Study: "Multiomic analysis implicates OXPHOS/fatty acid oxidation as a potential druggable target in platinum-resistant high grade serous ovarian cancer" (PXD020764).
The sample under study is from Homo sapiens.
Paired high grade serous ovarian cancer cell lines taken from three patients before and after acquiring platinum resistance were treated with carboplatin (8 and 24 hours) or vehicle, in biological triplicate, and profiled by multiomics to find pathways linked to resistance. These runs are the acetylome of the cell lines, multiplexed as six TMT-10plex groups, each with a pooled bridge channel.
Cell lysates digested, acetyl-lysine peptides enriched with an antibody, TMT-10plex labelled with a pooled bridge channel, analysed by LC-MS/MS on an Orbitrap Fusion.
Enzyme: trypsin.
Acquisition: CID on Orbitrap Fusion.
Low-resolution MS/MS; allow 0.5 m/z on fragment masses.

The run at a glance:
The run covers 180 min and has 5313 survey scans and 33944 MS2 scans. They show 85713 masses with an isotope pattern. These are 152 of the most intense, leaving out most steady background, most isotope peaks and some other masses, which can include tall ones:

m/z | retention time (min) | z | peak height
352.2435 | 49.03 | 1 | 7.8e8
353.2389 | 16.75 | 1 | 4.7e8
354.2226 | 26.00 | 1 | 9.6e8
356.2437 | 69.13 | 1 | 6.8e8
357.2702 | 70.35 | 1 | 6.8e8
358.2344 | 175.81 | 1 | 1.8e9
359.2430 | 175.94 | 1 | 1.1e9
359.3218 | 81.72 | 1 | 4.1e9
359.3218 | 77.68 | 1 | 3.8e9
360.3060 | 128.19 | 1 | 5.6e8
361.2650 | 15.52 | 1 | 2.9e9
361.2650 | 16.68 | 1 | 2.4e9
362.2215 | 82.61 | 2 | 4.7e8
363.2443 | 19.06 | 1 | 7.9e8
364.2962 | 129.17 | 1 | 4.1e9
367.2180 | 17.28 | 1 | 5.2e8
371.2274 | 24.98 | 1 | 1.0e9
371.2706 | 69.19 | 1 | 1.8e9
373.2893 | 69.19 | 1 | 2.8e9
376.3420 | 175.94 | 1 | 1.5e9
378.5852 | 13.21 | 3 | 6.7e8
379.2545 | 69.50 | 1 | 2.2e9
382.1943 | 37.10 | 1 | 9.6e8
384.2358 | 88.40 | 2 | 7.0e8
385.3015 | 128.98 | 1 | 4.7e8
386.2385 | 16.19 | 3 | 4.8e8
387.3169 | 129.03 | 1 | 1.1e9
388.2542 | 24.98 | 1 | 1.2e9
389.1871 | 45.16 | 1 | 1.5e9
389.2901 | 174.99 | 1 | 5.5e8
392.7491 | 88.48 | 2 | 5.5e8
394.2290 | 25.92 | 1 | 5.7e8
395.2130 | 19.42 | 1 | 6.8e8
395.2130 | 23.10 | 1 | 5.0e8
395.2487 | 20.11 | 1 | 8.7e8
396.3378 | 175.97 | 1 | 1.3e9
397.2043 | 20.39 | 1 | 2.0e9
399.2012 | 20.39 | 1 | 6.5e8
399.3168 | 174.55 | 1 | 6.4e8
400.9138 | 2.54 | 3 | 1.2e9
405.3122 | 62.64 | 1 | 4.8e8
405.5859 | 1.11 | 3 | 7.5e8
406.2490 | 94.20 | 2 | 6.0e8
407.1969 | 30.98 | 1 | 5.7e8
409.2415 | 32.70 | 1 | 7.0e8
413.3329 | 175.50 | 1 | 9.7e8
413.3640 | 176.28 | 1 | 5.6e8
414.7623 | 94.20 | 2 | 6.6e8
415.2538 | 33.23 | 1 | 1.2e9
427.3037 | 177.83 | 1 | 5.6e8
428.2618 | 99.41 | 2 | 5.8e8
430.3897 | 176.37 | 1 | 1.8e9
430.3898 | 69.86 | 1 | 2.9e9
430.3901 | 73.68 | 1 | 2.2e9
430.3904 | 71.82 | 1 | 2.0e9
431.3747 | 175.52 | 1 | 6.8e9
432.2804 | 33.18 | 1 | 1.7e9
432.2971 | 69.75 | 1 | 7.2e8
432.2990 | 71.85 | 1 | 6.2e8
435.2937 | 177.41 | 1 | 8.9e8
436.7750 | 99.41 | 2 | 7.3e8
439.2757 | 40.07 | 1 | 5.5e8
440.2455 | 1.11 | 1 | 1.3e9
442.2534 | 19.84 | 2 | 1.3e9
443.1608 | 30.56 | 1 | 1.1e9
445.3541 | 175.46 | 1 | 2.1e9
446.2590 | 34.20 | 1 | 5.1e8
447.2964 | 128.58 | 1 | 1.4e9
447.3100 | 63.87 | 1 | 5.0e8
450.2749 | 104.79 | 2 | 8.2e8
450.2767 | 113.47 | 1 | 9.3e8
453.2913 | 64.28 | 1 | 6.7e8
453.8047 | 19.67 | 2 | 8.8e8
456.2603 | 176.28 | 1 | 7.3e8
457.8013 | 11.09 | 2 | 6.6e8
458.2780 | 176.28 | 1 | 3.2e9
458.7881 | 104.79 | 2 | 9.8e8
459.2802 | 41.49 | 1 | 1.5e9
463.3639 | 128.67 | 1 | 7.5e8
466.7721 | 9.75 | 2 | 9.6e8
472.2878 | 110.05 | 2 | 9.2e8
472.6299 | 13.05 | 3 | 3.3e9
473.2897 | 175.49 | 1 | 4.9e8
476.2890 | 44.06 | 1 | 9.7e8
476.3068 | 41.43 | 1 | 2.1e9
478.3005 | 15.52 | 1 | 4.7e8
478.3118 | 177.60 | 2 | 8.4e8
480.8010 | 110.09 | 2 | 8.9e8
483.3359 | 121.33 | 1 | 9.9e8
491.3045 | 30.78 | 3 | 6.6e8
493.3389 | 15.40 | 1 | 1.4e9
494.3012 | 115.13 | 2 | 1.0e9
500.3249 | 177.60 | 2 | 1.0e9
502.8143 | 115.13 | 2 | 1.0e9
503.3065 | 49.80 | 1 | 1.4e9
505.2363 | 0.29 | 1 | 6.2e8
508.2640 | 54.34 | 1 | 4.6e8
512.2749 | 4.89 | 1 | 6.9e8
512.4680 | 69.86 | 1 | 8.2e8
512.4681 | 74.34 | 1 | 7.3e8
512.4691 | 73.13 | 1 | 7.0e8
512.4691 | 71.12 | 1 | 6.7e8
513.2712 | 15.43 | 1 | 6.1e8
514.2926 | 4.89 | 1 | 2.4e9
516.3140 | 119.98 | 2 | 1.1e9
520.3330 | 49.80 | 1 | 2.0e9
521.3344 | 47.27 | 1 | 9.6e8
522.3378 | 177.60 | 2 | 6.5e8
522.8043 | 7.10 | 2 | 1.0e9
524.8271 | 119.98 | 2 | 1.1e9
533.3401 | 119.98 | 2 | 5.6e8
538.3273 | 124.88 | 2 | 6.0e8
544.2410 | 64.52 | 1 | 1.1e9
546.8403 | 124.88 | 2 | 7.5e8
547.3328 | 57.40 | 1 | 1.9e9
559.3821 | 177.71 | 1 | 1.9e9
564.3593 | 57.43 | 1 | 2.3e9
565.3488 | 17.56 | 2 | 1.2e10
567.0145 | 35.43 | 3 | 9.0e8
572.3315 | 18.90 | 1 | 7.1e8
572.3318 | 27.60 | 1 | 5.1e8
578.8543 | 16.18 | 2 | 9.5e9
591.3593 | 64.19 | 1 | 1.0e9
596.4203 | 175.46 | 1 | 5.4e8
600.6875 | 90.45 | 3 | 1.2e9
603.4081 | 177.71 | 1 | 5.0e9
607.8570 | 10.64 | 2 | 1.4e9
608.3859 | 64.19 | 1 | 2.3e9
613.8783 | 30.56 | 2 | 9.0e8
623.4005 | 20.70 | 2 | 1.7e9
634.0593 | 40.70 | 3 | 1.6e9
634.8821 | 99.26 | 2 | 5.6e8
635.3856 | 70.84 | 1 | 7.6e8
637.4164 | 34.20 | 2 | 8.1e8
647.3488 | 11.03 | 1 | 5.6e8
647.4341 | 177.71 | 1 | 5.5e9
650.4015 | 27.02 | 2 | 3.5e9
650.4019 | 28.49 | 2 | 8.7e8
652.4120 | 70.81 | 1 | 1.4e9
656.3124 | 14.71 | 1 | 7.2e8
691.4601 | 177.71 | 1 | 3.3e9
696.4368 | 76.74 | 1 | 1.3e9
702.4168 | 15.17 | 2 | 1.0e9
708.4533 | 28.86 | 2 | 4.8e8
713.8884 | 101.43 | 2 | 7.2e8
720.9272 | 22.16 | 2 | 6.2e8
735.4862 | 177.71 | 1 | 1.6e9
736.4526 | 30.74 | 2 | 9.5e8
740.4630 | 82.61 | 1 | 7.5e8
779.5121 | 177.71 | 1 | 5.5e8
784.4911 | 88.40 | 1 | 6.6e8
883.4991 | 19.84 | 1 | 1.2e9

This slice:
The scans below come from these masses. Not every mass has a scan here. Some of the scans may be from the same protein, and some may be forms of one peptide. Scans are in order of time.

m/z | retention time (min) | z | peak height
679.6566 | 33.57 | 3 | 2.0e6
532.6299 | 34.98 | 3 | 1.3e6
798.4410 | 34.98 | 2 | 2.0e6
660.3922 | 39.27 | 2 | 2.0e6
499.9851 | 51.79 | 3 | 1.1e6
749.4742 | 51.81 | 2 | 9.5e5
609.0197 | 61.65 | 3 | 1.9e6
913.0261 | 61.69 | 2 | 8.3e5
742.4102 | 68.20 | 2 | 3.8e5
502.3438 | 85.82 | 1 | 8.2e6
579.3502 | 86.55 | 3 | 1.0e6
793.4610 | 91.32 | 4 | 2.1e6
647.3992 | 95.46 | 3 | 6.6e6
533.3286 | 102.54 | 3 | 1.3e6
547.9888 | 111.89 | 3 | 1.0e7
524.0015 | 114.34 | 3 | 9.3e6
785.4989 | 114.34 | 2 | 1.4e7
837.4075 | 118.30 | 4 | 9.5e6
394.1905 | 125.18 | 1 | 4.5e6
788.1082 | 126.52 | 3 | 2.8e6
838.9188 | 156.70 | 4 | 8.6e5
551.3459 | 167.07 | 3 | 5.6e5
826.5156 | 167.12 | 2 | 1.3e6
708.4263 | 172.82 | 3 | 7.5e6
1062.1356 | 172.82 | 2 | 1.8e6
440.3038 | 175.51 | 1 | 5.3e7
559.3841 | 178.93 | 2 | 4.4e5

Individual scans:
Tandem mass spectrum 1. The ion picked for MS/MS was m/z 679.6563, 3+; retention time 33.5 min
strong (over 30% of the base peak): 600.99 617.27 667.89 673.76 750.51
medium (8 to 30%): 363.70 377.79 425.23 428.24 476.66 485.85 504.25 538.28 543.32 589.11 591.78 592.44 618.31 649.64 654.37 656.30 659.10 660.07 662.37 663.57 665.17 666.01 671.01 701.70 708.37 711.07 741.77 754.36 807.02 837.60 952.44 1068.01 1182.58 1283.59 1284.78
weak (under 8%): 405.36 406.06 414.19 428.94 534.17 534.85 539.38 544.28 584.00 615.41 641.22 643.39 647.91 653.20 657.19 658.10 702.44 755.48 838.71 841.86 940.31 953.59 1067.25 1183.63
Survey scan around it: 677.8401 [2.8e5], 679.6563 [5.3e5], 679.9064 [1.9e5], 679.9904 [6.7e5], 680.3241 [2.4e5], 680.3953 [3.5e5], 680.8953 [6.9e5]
Peptide: [+229.1629]-NC[+57.0215]IHTDDDEK[+42.0106]ISYR, 0.99
Ions assigned: b4++ (377.79); y3 (425.23); b5++ (428.24); y7++ (476.66); b6++ (485.85); b2 (504.25); y4 (538.28); y4 iso1 (539.38); b7++ (543.32); y9++ or b8-H2O++ (591.78); b8++ (600.99); b3 (617.27); b3 iso1 (618.31); b9-H2O++ (656.30); b9++ (665.17); parent-H2O+++ (673.76); y5 (708.37); y11++ (711.07); b10++ (750.51); b4 (754.36); b4 iso1 (755.48); b11++ (807.02); y6 (837.60); y6 iso1 (838.71); y7 (952.44); y7 iso1 (953.59); y9 (1182.58); y9 iso1 (1183.63); y10 (1283.59); y10 iso1 (1284.78)

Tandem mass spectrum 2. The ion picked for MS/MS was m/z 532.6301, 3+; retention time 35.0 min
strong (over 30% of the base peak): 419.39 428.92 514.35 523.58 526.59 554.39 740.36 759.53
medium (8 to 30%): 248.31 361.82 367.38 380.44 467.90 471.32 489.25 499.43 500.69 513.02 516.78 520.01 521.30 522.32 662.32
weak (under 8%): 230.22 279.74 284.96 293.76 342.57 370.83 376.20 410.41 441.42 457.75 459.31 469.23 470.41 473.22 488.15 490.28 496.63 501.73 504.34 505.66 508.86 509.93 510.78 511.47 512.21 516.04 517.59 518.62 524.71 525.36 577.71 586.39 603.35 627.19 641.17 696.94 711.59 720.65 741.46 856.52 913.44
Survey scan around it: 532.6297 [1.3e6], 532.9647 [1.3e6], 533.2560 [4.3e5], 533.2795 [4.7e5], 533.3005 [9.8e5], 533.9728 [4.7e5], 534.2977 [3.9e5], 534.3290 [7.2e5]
Peptide: [+229.1629]-TASPPGPPPYGK[+42.0106]R, 0.99
Ions assigned: b6-H2O++ (361.82); y6++ (380.44); b7++ (419.39); y7++ (428.92); b8++ (467.90); b3-H2O (471.32); b3 (489.25); b3 iso1 (490.28); b9++ (516.78); parent-H2O+++ (526.59); y10++ (554.39); b4 (586.39); y5 (662.32); b6 (740.36); b6 iso1 (741.46); y6 (759.53); y7 (856.52); y8 (913.44)

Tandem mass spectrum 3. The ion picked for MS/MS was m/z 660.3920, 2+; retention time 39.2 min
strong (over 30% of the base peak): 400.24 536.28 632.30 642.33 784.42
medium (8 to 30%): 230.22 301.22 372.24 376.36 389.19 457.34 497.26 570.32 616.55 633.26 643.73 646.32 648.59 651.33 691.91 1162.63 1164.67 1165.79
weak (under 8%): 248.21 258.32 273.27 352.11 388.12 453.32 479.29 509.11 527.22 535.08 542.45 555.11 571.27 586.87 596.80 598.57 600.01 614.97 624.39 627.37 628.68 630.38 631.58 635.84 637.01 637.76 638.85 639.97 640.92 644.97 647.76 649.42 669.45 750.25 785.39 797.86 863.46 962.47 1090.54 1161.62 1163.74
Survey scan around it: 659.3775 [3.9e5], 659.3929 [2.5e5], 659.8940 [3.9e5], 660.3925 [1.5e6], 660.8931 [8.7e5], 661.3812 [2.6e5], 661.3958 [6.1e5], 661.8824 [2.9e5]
Peptide: [+229.1629]-GK[+42.0106]LVDC[+57.0215]K[+229.1629], 0.98
Ions assigned: y1 (376.36); b2 (457.34); y2 (536.28); a3 (542.45); b3 (570.32); b3 iso1 (571.27); y3 (651.33); b4 (669.45); b5 (784.42); b5 iso1 (785.39); y5 (863.46)

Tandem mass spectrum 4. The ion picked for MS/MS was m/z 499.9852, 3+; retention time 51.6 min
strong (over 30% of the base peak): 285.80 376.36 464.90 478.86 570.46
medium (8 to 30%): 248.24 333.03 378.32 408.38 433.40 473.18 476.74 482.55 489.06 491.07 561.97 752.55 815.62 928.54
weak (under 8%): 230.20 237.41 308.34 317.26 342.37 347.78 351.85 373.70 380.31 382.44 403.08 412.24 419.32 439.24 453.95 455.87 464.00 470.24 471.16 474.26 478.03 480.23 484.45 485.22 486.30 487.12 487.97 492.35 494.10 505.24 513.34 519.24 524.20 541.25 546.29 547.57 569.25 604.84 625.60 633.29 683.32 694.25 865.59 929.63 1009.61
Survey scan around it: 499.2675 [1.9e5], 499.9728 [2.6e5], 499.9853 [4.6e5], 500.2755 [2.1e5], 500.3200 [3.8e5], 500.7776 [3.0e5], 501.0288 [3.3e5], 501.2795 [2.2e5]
Peptide: [+229.1629]-TGTVGK[+42.0106]LPPK[+229.1629], 0.95
Ions assigned: y1 (376.36); b6++ (408.38); b7++ (464.90); y2 (473.18); y2 iso1 (474.26); b8++ (513.34); b9++ (561.97); y3 (570.46); b6 (815.62); b7 (928.54); b7 iso1 (929.63); y7 (1009.61)

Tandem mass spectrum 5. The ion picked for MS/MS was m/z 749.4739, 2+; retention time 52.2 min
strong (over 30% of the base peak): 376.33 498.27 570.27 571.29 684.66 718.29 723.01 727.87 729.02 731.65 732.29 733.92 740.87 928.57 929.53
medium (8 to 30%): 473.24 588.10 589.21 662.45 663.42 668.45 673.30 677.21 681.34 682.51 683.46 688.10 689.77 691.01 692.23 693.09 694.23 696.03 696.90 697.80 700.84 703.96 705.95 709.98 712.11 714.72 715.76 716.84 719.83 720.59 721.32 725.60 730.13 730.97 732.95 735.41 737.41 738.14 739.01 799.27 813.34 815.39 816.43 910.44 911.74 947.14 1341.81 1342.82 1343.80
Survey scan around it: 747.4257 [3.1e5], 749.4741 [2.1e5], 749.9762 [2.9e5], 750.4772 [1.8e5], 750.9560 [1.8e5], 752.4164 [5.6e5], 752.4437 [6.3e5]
Same neutral mass as scan 4, at another charge. Recurring here: scan 4's b6, b7, y1, y2 and y3.
Peptide: [+229.1629]-TGTVGK[+42.0106]LPPK[+229.1629], 0.99
Ions assigned: y1 (376.33); y2 (473.24); y3 (570.27); b4 (588.10); parent-H2O++ (740.87); b6 (815.39); y6 or b7-H2O (910.44); b7 (928.57)

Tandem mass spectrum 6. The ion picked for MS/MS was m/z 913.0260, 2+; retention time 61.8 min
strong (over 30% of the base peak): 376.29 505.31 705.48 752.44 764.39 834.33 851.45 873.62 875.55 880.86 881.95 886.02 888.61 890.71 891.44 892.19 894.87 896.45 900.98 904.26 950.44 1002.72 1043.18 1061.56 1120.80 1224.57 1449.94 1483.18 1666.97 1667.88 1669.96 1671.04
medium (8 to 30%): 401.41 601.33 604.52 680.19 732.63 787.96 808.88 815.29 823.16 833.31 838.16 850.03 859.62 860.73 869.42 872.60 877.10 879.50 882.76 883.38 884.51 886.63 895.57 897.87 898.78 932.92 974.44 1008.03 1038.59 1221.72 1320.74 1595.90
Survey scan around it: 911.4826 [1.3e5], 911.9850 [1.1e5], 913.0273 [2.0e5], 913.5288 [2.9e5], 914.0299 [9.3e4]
Peptide: [+229.1629]-IGSNYSVK[+42.0106]TVEK[+229.1629], 0.99
Ions assigned: y1 (376.29); y2 (505.31); b4 (601.33); y3 (604.52); y4 (705.48); b5 (764.39); b6-H2O (833.31); b6 (851.45); y5 (875.55); parent-H2O++ (904.26); b7 (950.44); y6 (974.44); y7 (1061.56); b8 (1120.80); b9 (1221.72); y8 (1224.57); b10 (1320.74); b11 (1449.94)

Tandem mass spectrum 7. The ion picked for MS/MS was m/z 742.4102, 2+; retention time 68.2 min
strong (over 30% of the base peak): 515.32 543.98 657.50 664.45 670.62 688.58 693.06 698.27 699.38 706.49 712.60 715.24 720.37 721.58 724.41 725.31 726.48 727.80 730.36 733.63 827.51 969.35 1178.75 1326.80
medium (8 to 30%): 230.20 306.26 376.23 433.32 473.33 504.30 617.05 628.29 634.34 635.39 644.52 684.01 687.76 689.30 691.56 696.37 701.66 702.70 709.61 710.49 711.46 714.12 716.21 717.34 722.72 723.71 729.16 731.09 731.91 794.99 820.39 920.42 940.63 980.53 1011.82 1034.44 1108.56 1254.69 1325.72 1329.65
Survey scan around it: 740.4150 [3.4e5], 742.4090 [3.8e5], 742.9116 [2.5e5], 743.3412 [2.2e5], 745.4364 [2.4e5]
Peptide: [+229.1629]-GWALYC[+57.0215]AGK[+229.1629], 0.99
Ions assigned: y1 (376.23); y2 (433.32); b2 (473.33); y3 (504.30); b4 (657.50); y4 (664.45); parent-H2O++ (733.63); b5 (820.39); y5 (827.51); y6 (940.63); b6 (980.53); y7 (1011.82); b8 (1108.56)

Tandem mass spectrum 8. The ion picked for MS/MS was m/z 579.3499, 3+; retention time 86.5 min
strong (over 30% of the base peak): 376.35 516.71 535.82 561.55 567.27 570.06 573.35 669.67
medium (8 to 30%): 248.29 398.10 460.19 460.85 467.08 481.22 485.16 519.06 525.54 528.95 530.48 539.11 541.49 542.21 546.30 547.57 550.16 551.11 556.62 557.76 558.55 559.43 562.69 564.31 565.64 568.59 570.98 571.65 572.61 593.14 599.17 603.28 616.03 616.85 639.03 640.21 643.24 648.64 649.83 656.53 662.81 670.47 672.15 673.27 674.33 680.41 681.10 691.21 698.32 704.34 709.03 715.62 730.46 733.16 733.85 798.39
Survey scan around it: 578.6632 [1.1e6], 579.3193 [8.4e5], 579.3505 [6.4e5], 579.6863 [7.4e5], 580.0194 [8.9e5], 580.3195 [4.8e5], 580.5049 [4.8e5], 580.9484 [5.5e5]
Peptide: [+229.1629]-DLLVQYATGK[+42.0106]K[+229.1629], 0.99
Ions assigned: y1 (376.35); b6++ (481.22); b7++ (516.71); y2 (546.30); b8++ (567.27); parent-H2O+++ (573.35); y3 (603.28); b10++ (681.10); y4 (704.34); b5 (798.39)

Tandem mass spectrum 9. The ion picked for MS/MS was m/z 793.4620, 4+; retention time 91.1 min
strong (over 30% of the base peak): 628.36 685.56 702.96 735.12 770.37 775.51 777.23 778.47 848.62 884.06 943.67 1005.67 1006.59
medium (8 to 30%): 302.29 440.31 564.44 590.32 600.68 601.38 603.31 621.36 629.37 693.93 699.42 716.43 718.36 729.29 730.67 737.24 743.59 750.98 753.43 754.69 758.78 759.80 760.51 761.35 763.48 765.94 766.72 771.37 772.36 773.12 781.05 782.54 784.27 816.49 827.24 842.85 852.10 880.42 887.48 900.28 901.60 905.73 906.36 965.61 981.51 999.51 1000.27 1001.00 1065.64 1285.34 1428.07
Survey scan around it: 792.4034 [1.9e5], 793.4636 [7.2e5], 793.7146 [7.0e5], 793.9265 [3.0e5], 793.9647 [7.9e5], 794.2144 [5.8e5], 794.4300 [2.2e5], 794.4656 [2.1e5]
Peptide: [+229.1629]-LIGDAAK[+229.1629]NQVALNPQNTVFDAK[+229.1629]R, 0.99
Ions assigned: y3++ (302.29); b7++ (564.44); y8++ (590.32); y3 (603.31); b8++ (621.36); b4 (628.36); b4 iso1 (629.37); b9++ (685.56); b5 (699.42); y10++ (702.96); y4 (718.36); b10++ (735.12); y11++ (759.80); b6 or b11++ (770.37); y12++ (816.49); b12++ (827.24); y19+++ (848.62); y13++ (852.10); b13++ (884.06); y14++ (901.60); y22+++ (943.67); y15++ (965.61); y7 (1065.64)

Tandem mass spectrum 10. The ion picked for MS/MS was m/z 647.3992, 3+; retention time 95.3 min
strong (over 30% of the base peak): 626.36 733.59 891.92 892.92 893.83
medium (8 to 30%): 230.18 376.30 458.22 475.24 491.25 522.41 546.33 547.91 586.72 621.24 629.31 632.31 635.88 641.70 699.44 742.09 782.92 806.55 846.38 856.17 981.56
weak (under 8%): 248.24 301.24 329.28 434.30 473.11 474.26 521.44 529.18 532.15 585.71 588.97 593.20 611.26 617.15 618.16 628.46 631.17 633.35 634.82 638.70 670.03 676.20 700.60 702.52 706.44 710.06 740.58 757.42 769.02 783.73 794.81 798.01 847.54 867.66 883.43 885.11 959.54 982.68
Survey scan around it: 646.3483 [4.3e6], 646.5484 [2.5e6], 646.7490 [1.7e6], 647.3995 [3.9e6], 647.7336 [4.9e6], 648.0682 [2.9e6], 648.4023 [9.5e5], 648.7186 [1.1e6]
Peptide: [+229.1629]-VFDVRLNGHVVVK[+229.1629], 0.95
Ions assigned: a1 (301.24); b1 (329.28); y1 (376.30); y6++ (434.30); b2-H2O or y2-NH3 (458.22); y2 (475.24); y7++ (491.25); b12+++ (522.41); y8++ (547.91); y9++ (626.36); parent-H2O+++ (641.70); b11++ (733.59); b12++ (782.92); y12++ (806.55); b5 (846.38); b5 iso1 (847.54); y6 (867.66); b6 (959.54); y7 (981.56); y7 iso1 (982.68)

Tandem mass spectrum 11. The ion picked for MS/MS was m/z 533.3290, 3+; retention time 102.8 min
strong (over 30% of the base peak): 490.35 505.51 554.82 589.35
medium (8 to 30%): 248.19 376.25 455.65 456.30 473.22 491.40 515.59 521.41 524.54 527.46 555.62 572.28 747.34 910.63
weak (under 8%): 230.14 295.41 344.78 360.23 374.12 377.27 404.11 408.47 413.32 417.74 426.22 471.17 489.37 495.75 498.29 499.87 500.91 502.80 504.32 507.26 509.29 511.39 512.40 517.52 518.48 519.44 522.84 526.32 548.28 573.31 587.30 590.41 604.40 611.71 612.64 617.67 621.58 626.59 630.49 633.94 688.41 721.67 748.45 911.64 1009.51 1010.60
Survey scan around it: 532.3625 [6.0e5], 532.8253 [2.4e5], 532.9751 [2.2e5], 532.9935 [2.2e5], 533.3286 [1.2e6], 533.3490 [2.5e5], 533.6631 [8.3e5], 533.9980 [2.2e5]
Peptide: [+229.1629]-AIFSVYVVNK[+229.1629], 0.99
Ions assigned: y1 (376.25); y1 iso1 (377.27); y5++ (426.22); b6++ (455.65); y2-NH3 (473.22); y2 (490.35); y2 iso1 (491.40); b7++ (505.51); parent-H2O+++ (527.46); b8++ (554.82); y3-NH3 (572.28); y3-NH3 iso1 (573.31); y3 (589.35); y3 iso1 (590.41); y4 (688.41); b5 (747.34); b5 iso1 (748.45); b6 (910.63); b6 iso1 (911.64); b7 (1009.51); b7 iso1 (1010.60)

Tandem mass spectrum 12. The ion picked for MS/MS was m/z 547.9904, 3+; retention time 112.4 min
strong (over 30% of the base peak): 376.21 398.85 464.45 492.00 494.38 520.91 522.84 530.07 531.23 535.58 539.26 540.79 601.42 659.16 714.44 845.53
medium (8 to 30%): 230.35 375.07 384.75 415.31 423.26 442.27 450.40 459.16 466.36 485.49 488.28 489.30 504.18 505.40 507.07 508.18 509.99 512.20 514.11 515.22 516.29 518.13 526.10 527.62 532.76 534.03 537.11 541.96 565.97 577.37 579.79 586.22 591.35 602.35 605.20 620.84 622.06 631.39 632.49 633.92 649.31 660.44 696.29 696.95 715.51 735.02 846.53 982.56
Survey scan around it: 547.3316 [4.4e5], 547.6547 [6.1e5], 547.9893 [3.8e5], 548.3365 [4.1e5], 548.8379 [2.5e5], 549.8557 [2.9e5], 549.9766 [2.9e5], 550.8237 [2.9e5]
Peptide: [+229.1629]-GQPFHMLLLLSR picked at isotope +1, 0.90; or [+229.1629]-VIC[+57.0215]IPK[+42.0106]SITPSR, 0.05
Ions assigned for the leading candidate: y3 (375.07); b5++ (398.85); b2 (415.31); y7++ (423.26); b6++ (464.45); y4 (488.28); y4 iso1 (489.30); y8++ (492.00); b3 (512.20); b7++ (520.91); b8++ (577.37); y5 (601.42); y5 iso1 (602.35); a4 (631.39); b9++ (633.92); y6 (714.44); y6 iso1 (715.51); y7 (845.53); y7 iso1 (846.53); y8 (982.56)

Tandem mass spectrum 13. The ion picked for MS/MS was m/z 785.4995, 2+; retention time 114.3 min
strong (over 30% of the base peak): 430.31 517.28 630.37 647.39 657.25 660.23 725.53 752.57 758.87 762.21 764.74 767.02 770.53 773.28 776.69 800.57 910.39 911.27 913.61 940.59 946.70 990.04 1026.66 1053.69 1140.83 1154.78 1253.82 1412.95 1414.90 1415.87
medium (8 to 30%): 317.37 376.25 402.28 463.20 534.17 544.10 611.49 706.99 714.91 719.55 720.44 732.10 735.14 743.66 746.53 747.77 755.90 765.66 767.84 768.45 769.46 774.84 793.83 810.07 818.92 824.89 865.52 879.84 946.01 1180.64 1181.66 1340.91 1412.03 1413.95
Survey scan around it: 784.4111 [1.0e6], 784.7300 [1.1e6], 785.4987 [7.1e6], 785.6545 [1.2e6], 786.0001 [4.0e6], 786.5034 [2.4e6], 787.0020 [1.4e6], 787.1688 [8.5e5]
Peptide: [+229.1629]-SLSLK[+42.0106]LIQQLR, 0.99
Ions assigned: b1 (317.37); a2 (402.28); b2 (430.31); b3 (517.28); b4 (630.37); y5 (657.25); y6 (770.53); parent-H2O++ (776.69); b5 (800.57); b6 (913.61); y7 (940.59); b7 (1026.66); y8 (1053.69); y9 (1140.83); b8 (1154.78); y10 (1253.82)

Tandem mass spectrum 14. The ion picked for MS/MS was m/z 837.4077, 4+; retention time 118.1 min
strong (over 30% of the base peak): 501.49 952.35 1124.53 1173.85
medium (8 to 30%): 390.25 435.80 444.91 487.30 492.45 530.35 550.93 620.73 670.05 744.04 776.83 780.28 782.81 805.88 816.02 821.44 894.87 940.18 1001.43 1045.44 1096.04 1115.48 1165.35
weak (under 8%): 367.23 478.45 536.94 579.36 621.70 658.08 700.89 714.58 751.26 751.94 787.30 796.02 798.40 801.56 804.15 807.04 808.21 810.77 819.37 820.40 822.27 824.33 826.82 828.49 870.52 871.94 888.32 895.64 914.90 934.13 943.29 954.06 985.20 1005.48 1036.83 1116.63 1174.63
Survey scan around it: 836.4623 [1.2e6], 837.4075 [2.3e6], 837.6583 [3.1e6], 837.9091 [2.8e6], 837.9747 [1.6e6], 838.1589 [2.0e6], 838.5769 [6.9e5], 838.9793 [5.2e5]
Peptide: [+229.1629]-HYPC[+57.0215]TLVGTWNTWYGEQDQAVHLWR, 0.99
Ions assigned: b1 (367.23); b5++ (444.91); b6++ or y12+++ (501.49); b2 (530.35); b7++ (550.93); y11++ (670.05); y12++ (751.26); b11++ (780.28); y19+++ (782.81); b4 (787.30); b12-H2O++ (821.44); b5 (888.32); y14++ (894.87); y15++ (952.35); b6 (1001.43); y16++ (1045.44); y19++ (1173.85)

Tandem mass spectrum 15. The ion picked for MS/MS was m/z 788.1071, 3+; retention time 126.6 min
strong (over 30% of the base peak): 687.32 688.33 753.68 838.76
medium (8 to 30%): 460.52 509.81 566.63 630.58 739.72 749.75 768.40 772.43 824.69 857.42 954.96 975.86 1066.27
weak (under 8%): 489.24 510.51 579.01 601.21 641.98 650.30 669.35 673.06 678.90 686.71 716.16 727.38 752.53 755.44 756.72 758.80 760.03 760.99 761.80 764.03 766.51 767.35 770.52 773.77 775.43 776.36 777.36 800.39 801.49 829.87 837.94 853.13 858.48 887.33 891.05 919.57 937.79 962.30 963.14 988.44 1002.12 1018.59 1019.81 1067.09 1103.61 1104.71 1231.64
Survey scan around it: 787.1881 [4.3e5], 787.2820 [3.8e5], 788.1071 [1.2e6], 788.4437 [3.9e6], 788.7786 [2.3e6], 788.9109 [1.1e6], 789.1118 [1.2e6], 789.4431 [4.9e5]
Peptide: [+229.1629]-LHVAVK[+42.0106]VLQDMGLPTGAEGR, 0.99
Ions assigned: b6++ (460.52); y5 (489.24); b7++ (509.81); b8++ (566.63); b9++ (630.58); y7-H2O (669.35); y7 (687.32); b11++ (753.68); y8 (800.39); y8 iso1 (801.49); b13++ (838.76); y9 (857.42); y9 iso1 (858.48); b6 (919.57); y10 (988.44); b7 (1018.59); b18++ (1066.27); y12 (1231.64)

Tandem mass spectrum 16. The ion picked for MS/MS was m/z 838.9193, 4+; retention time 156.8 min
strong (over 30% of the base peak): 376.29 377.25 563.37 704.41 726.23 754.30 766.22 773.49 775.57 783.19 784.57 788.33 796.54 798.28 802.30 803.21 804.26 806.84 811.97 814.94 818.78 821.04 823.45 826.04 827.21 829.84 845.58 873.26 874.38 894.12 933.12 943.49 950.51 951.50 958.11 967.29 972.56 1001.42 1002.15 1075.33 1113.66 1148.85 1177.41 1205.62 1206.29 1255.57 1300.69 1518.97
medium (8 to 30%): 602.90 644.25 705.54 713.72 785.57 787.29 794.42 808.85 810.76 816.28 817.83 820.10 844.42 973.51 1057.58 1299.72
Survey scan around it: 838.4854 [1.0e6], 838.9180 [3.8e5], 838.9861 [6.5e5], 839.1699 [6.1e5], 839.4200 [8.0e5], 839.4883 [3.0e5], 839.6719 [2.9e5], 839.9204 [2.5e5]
Peptide: [+229.1629]-QDGNEAVGGFFSQIGQLYMVHHLWAYR, 0.90
Ions assigned: b10++ (602.90); b4 (644.25); y18+++ (766.22); b5 (773.49); y20+++ (804.26); y12++ (808.85); a6 (816.28); b6 (844.42); y6 (845.58); y14++ (894.12); b16++ (933.12); b7 (943.49); y15++ (958.11); y16++ (1001.42); b9 (1057.58); y17++ (1075.33); y18++ (1148.85); y20++ (1205.62); y21++ (1255.57)

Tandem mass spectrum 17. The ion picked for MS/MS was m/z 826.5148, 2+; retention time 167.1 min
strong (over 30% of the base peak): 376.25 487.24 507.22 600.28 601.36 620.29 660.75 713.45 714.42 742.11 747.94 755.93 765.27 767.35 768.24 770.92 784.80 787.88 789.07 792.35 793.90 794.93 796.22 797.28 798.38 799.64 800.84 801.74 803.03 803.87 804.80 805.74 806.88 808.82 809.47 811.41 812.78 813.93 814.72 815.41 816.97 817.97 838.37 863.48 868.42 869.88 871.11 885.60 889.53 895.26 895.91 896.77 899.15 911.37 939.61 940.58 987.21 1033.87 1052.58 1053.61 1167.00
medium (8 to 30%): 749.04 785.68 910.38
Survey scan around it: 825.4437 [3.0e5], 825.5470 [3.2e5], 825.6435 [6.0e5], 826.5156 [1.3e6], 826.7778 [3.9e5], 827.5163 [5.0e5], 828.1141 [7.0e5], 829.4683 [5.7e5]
Peptide: [+229.1629]-SVAIITAFLMK[+229.1629], 0.99
Ions assigned: y1 (376.25); b3 (487.24); y2 (507.22); b4 (600.28); b4 iso1 (601.36); y3 (620.29); b5 (713.45); b5 iso1 (714.42); y4 (767.35); y5 (838.37); b7 (885.60); y6 (939.61); y7 (1052.58)

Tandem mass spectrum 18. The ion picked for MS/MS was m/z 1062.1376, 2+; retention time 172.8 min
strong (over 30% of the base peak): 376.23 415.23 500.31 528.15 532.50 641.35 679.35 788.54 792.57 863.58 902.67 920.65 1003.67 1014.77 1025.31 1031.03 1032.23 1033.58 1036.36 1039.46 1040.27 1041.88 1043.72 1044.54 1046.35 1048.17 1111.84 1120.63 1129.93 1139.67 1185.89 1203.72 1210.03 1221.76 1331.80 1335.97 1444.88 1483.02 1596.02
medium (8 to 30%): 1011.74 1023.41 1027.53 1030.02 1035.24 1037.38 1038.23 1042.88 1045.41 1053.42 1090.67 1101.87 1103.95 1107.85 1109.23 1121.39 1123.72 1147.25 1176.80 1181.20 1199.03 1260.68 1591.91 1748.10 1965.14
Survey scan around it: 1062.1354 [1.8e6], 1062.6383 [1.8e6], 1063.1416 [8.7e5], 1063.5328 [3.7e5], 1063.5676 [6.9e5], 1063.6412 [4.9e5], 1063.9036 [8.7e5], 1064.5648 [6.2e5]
Peptide: [+229.1629]-ANIIFNTSLGAIFGVK[+229.1629], 0.99
Ions assigned: y1 (376.23); b2 (415.23); a3 (500.31); b3 (528.15); y3 (532.50); b4 (641.35); y4 (679.35); b5 (788.54); y5 (792.57); y6 (863.58); b6 (902.67); y7 (920.65); b7 (1003.67); y8 (1033.58); parent-H2O++ (1053.42); b8 (1090.67); y9 (1120.63); b9 (1203.72); y10 (1221.76); b10 (1260.68); b11 (1331.80); y11 (1335.97); b12 (1444.88); y12 (1483.02); b13 (1591.91); y13 (1596.02); b15 (1748.10)

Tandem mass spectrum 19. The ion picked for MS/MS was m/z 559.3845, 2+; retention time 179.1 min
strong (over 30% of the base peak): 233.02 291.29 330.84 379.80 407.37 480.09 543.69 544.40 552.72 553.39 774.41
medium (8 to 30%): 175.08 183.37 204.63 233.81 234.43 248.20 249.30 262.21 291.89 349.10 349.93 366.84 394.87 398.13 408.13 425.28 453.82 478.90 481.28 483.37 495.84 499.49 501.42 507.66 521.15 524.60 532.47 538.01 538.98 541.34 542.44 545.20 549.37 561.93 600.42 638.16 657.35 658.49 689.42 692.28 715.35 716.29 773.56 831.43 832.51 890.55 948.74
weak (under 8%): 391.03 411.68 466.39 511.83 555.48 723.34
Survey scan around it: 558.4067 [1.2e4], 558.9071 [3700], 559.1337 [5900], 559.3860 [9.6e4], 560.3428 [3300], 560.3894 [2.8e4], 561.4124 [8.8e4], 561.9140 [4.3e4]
Peptide: none found

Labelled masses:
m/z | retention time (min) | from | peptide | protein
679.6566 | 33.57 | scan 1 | [+229.1629]-NC[+57.0215]IHTDDDEK[+42.0106]ISYR | SQOR
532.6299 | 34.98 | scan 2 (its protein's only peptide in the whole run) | [+229.1629]-TASPPGPPPYGK[+42.0106]R | ATN1 (rests on one peptide)
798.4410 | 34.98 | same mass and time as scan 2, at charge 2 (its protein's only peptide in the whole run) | [+229.1629]-TASPPGPPPYGK[+42.0106]R | ATN1 (rests on one peptide)
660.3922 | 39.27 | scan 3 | [+229.1629]-GK[+42.0106]LVDC[+57.0215]K[+229.1629] | SPR
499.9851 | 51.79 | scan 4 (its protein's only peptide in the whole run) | [+229.1629]-TGTVGK[+42.0106]LPPK[+229.1629] | SLC4A1AP (rests on one peptide)
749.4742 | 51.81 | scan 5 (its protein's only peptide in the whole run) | [+229.1629]-TGTVGK[+42.0106]LPPK[+229.1629] | SLC4A1AP (rests on one peptide)
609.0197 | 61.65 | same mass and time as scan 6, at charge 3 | [+229.1629]-IGSNYSVK[+42.0106]TVEK[+229.1629] | SQOR
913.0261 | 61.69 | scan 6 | [+229.1629]-IGSNYSVK[+42.0106]TVEK[+229.1629] | SQOR
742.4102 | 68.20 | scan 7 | [+229.1629]-GWALYC[+57.0215]AGK[+229.1629] | SPR
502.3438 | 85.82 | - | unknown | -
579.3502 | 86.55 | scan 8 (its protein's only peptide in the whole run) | [+229.1629]-DLLVQYATGK[+42.0106]K[+229.1629] | SDAD1 (rests on one peptide)
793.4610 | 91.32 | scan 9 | [+229.1629]-LIGDAAK[+229.1629]NQVALNPQNTVFDAK[+229.1629]R | HSPA1A
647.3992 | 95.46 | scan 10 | [+229.1629]-VFDVRLNGHVVVK[+229.1629] | MLEC
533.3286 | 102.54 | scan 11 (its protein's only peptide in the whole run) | [+229.1629]-AIFSVYVVNK[+229.1629] | TRAPPC4 (rests on one peptide)
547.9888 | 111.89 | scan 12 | [+229.1629]-GQPFHMLLLLSR picked at isotope +1 | TGM1
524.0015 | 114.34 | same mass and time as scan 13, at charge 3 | [+229.1629]-SLSLK[+42.0106]LIQQLR | NAT10
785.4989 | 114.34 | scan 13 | [+229.1629]-SLSLK[+42.0106]LIQQLR | NAT10
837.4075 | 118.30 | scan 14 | [+229.1629]-HYPC[+57.0215]TLVGTWNTWYGEQDQAVHLWR | NIPSNAP2
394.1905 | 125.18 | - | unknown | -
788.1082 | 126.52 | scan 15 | [+229.1629]-LHVAVK[+42.0106]VLQDMGLPTGAEGR | ILF3
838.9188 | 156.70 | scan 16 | [+229.1629]-QDGNEAVGGFFSQIGQLYMVHHLWAYR | NIPSNAP2
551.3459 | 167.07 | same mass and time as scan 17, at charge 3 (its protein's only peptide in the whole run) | [+229.1629]-SVAIITAFLMK[+229.1629] | DUSP12 (rests on one peptide)
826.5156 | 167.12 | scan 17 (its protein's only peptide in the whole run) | [+229.1629]-SVAIITAFLMK[+229.1629] | DUSP12 (rests on one peptide)
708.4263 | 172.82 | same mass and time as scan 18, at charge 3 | [+229.1629]-ANIIFNTSLGAIFGVK[+229.1629] | SQOR
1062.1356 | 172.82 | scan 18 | [+229.1629]-ANIIFNTSLGAIFGVK[+229.1629] | SQOR
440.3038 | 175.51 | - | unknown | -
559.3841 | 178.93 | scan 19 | unknown | -

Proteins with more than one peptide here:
- Scans 1, 6 and 18: 3 peptides of Sulfide:quinone oxidoreductase, mitochondrial (SQOR, Q9Y6N5). These scans cover residues 126-139, 166-177 and 225-240 of its 450 residues.
- Scans 3 and 7: 2 peptides of Sepiapterin reductase (SPR, P35270). These scans cover residues 166-174 and 229-235 of its 261 residues.
- Scans 14 and 16: 2 peptides of Protein NipSnap homolog 2 (NIPSNAP2, O75323). These scans cover residues 105-129 and 214-240 of its 286 residues.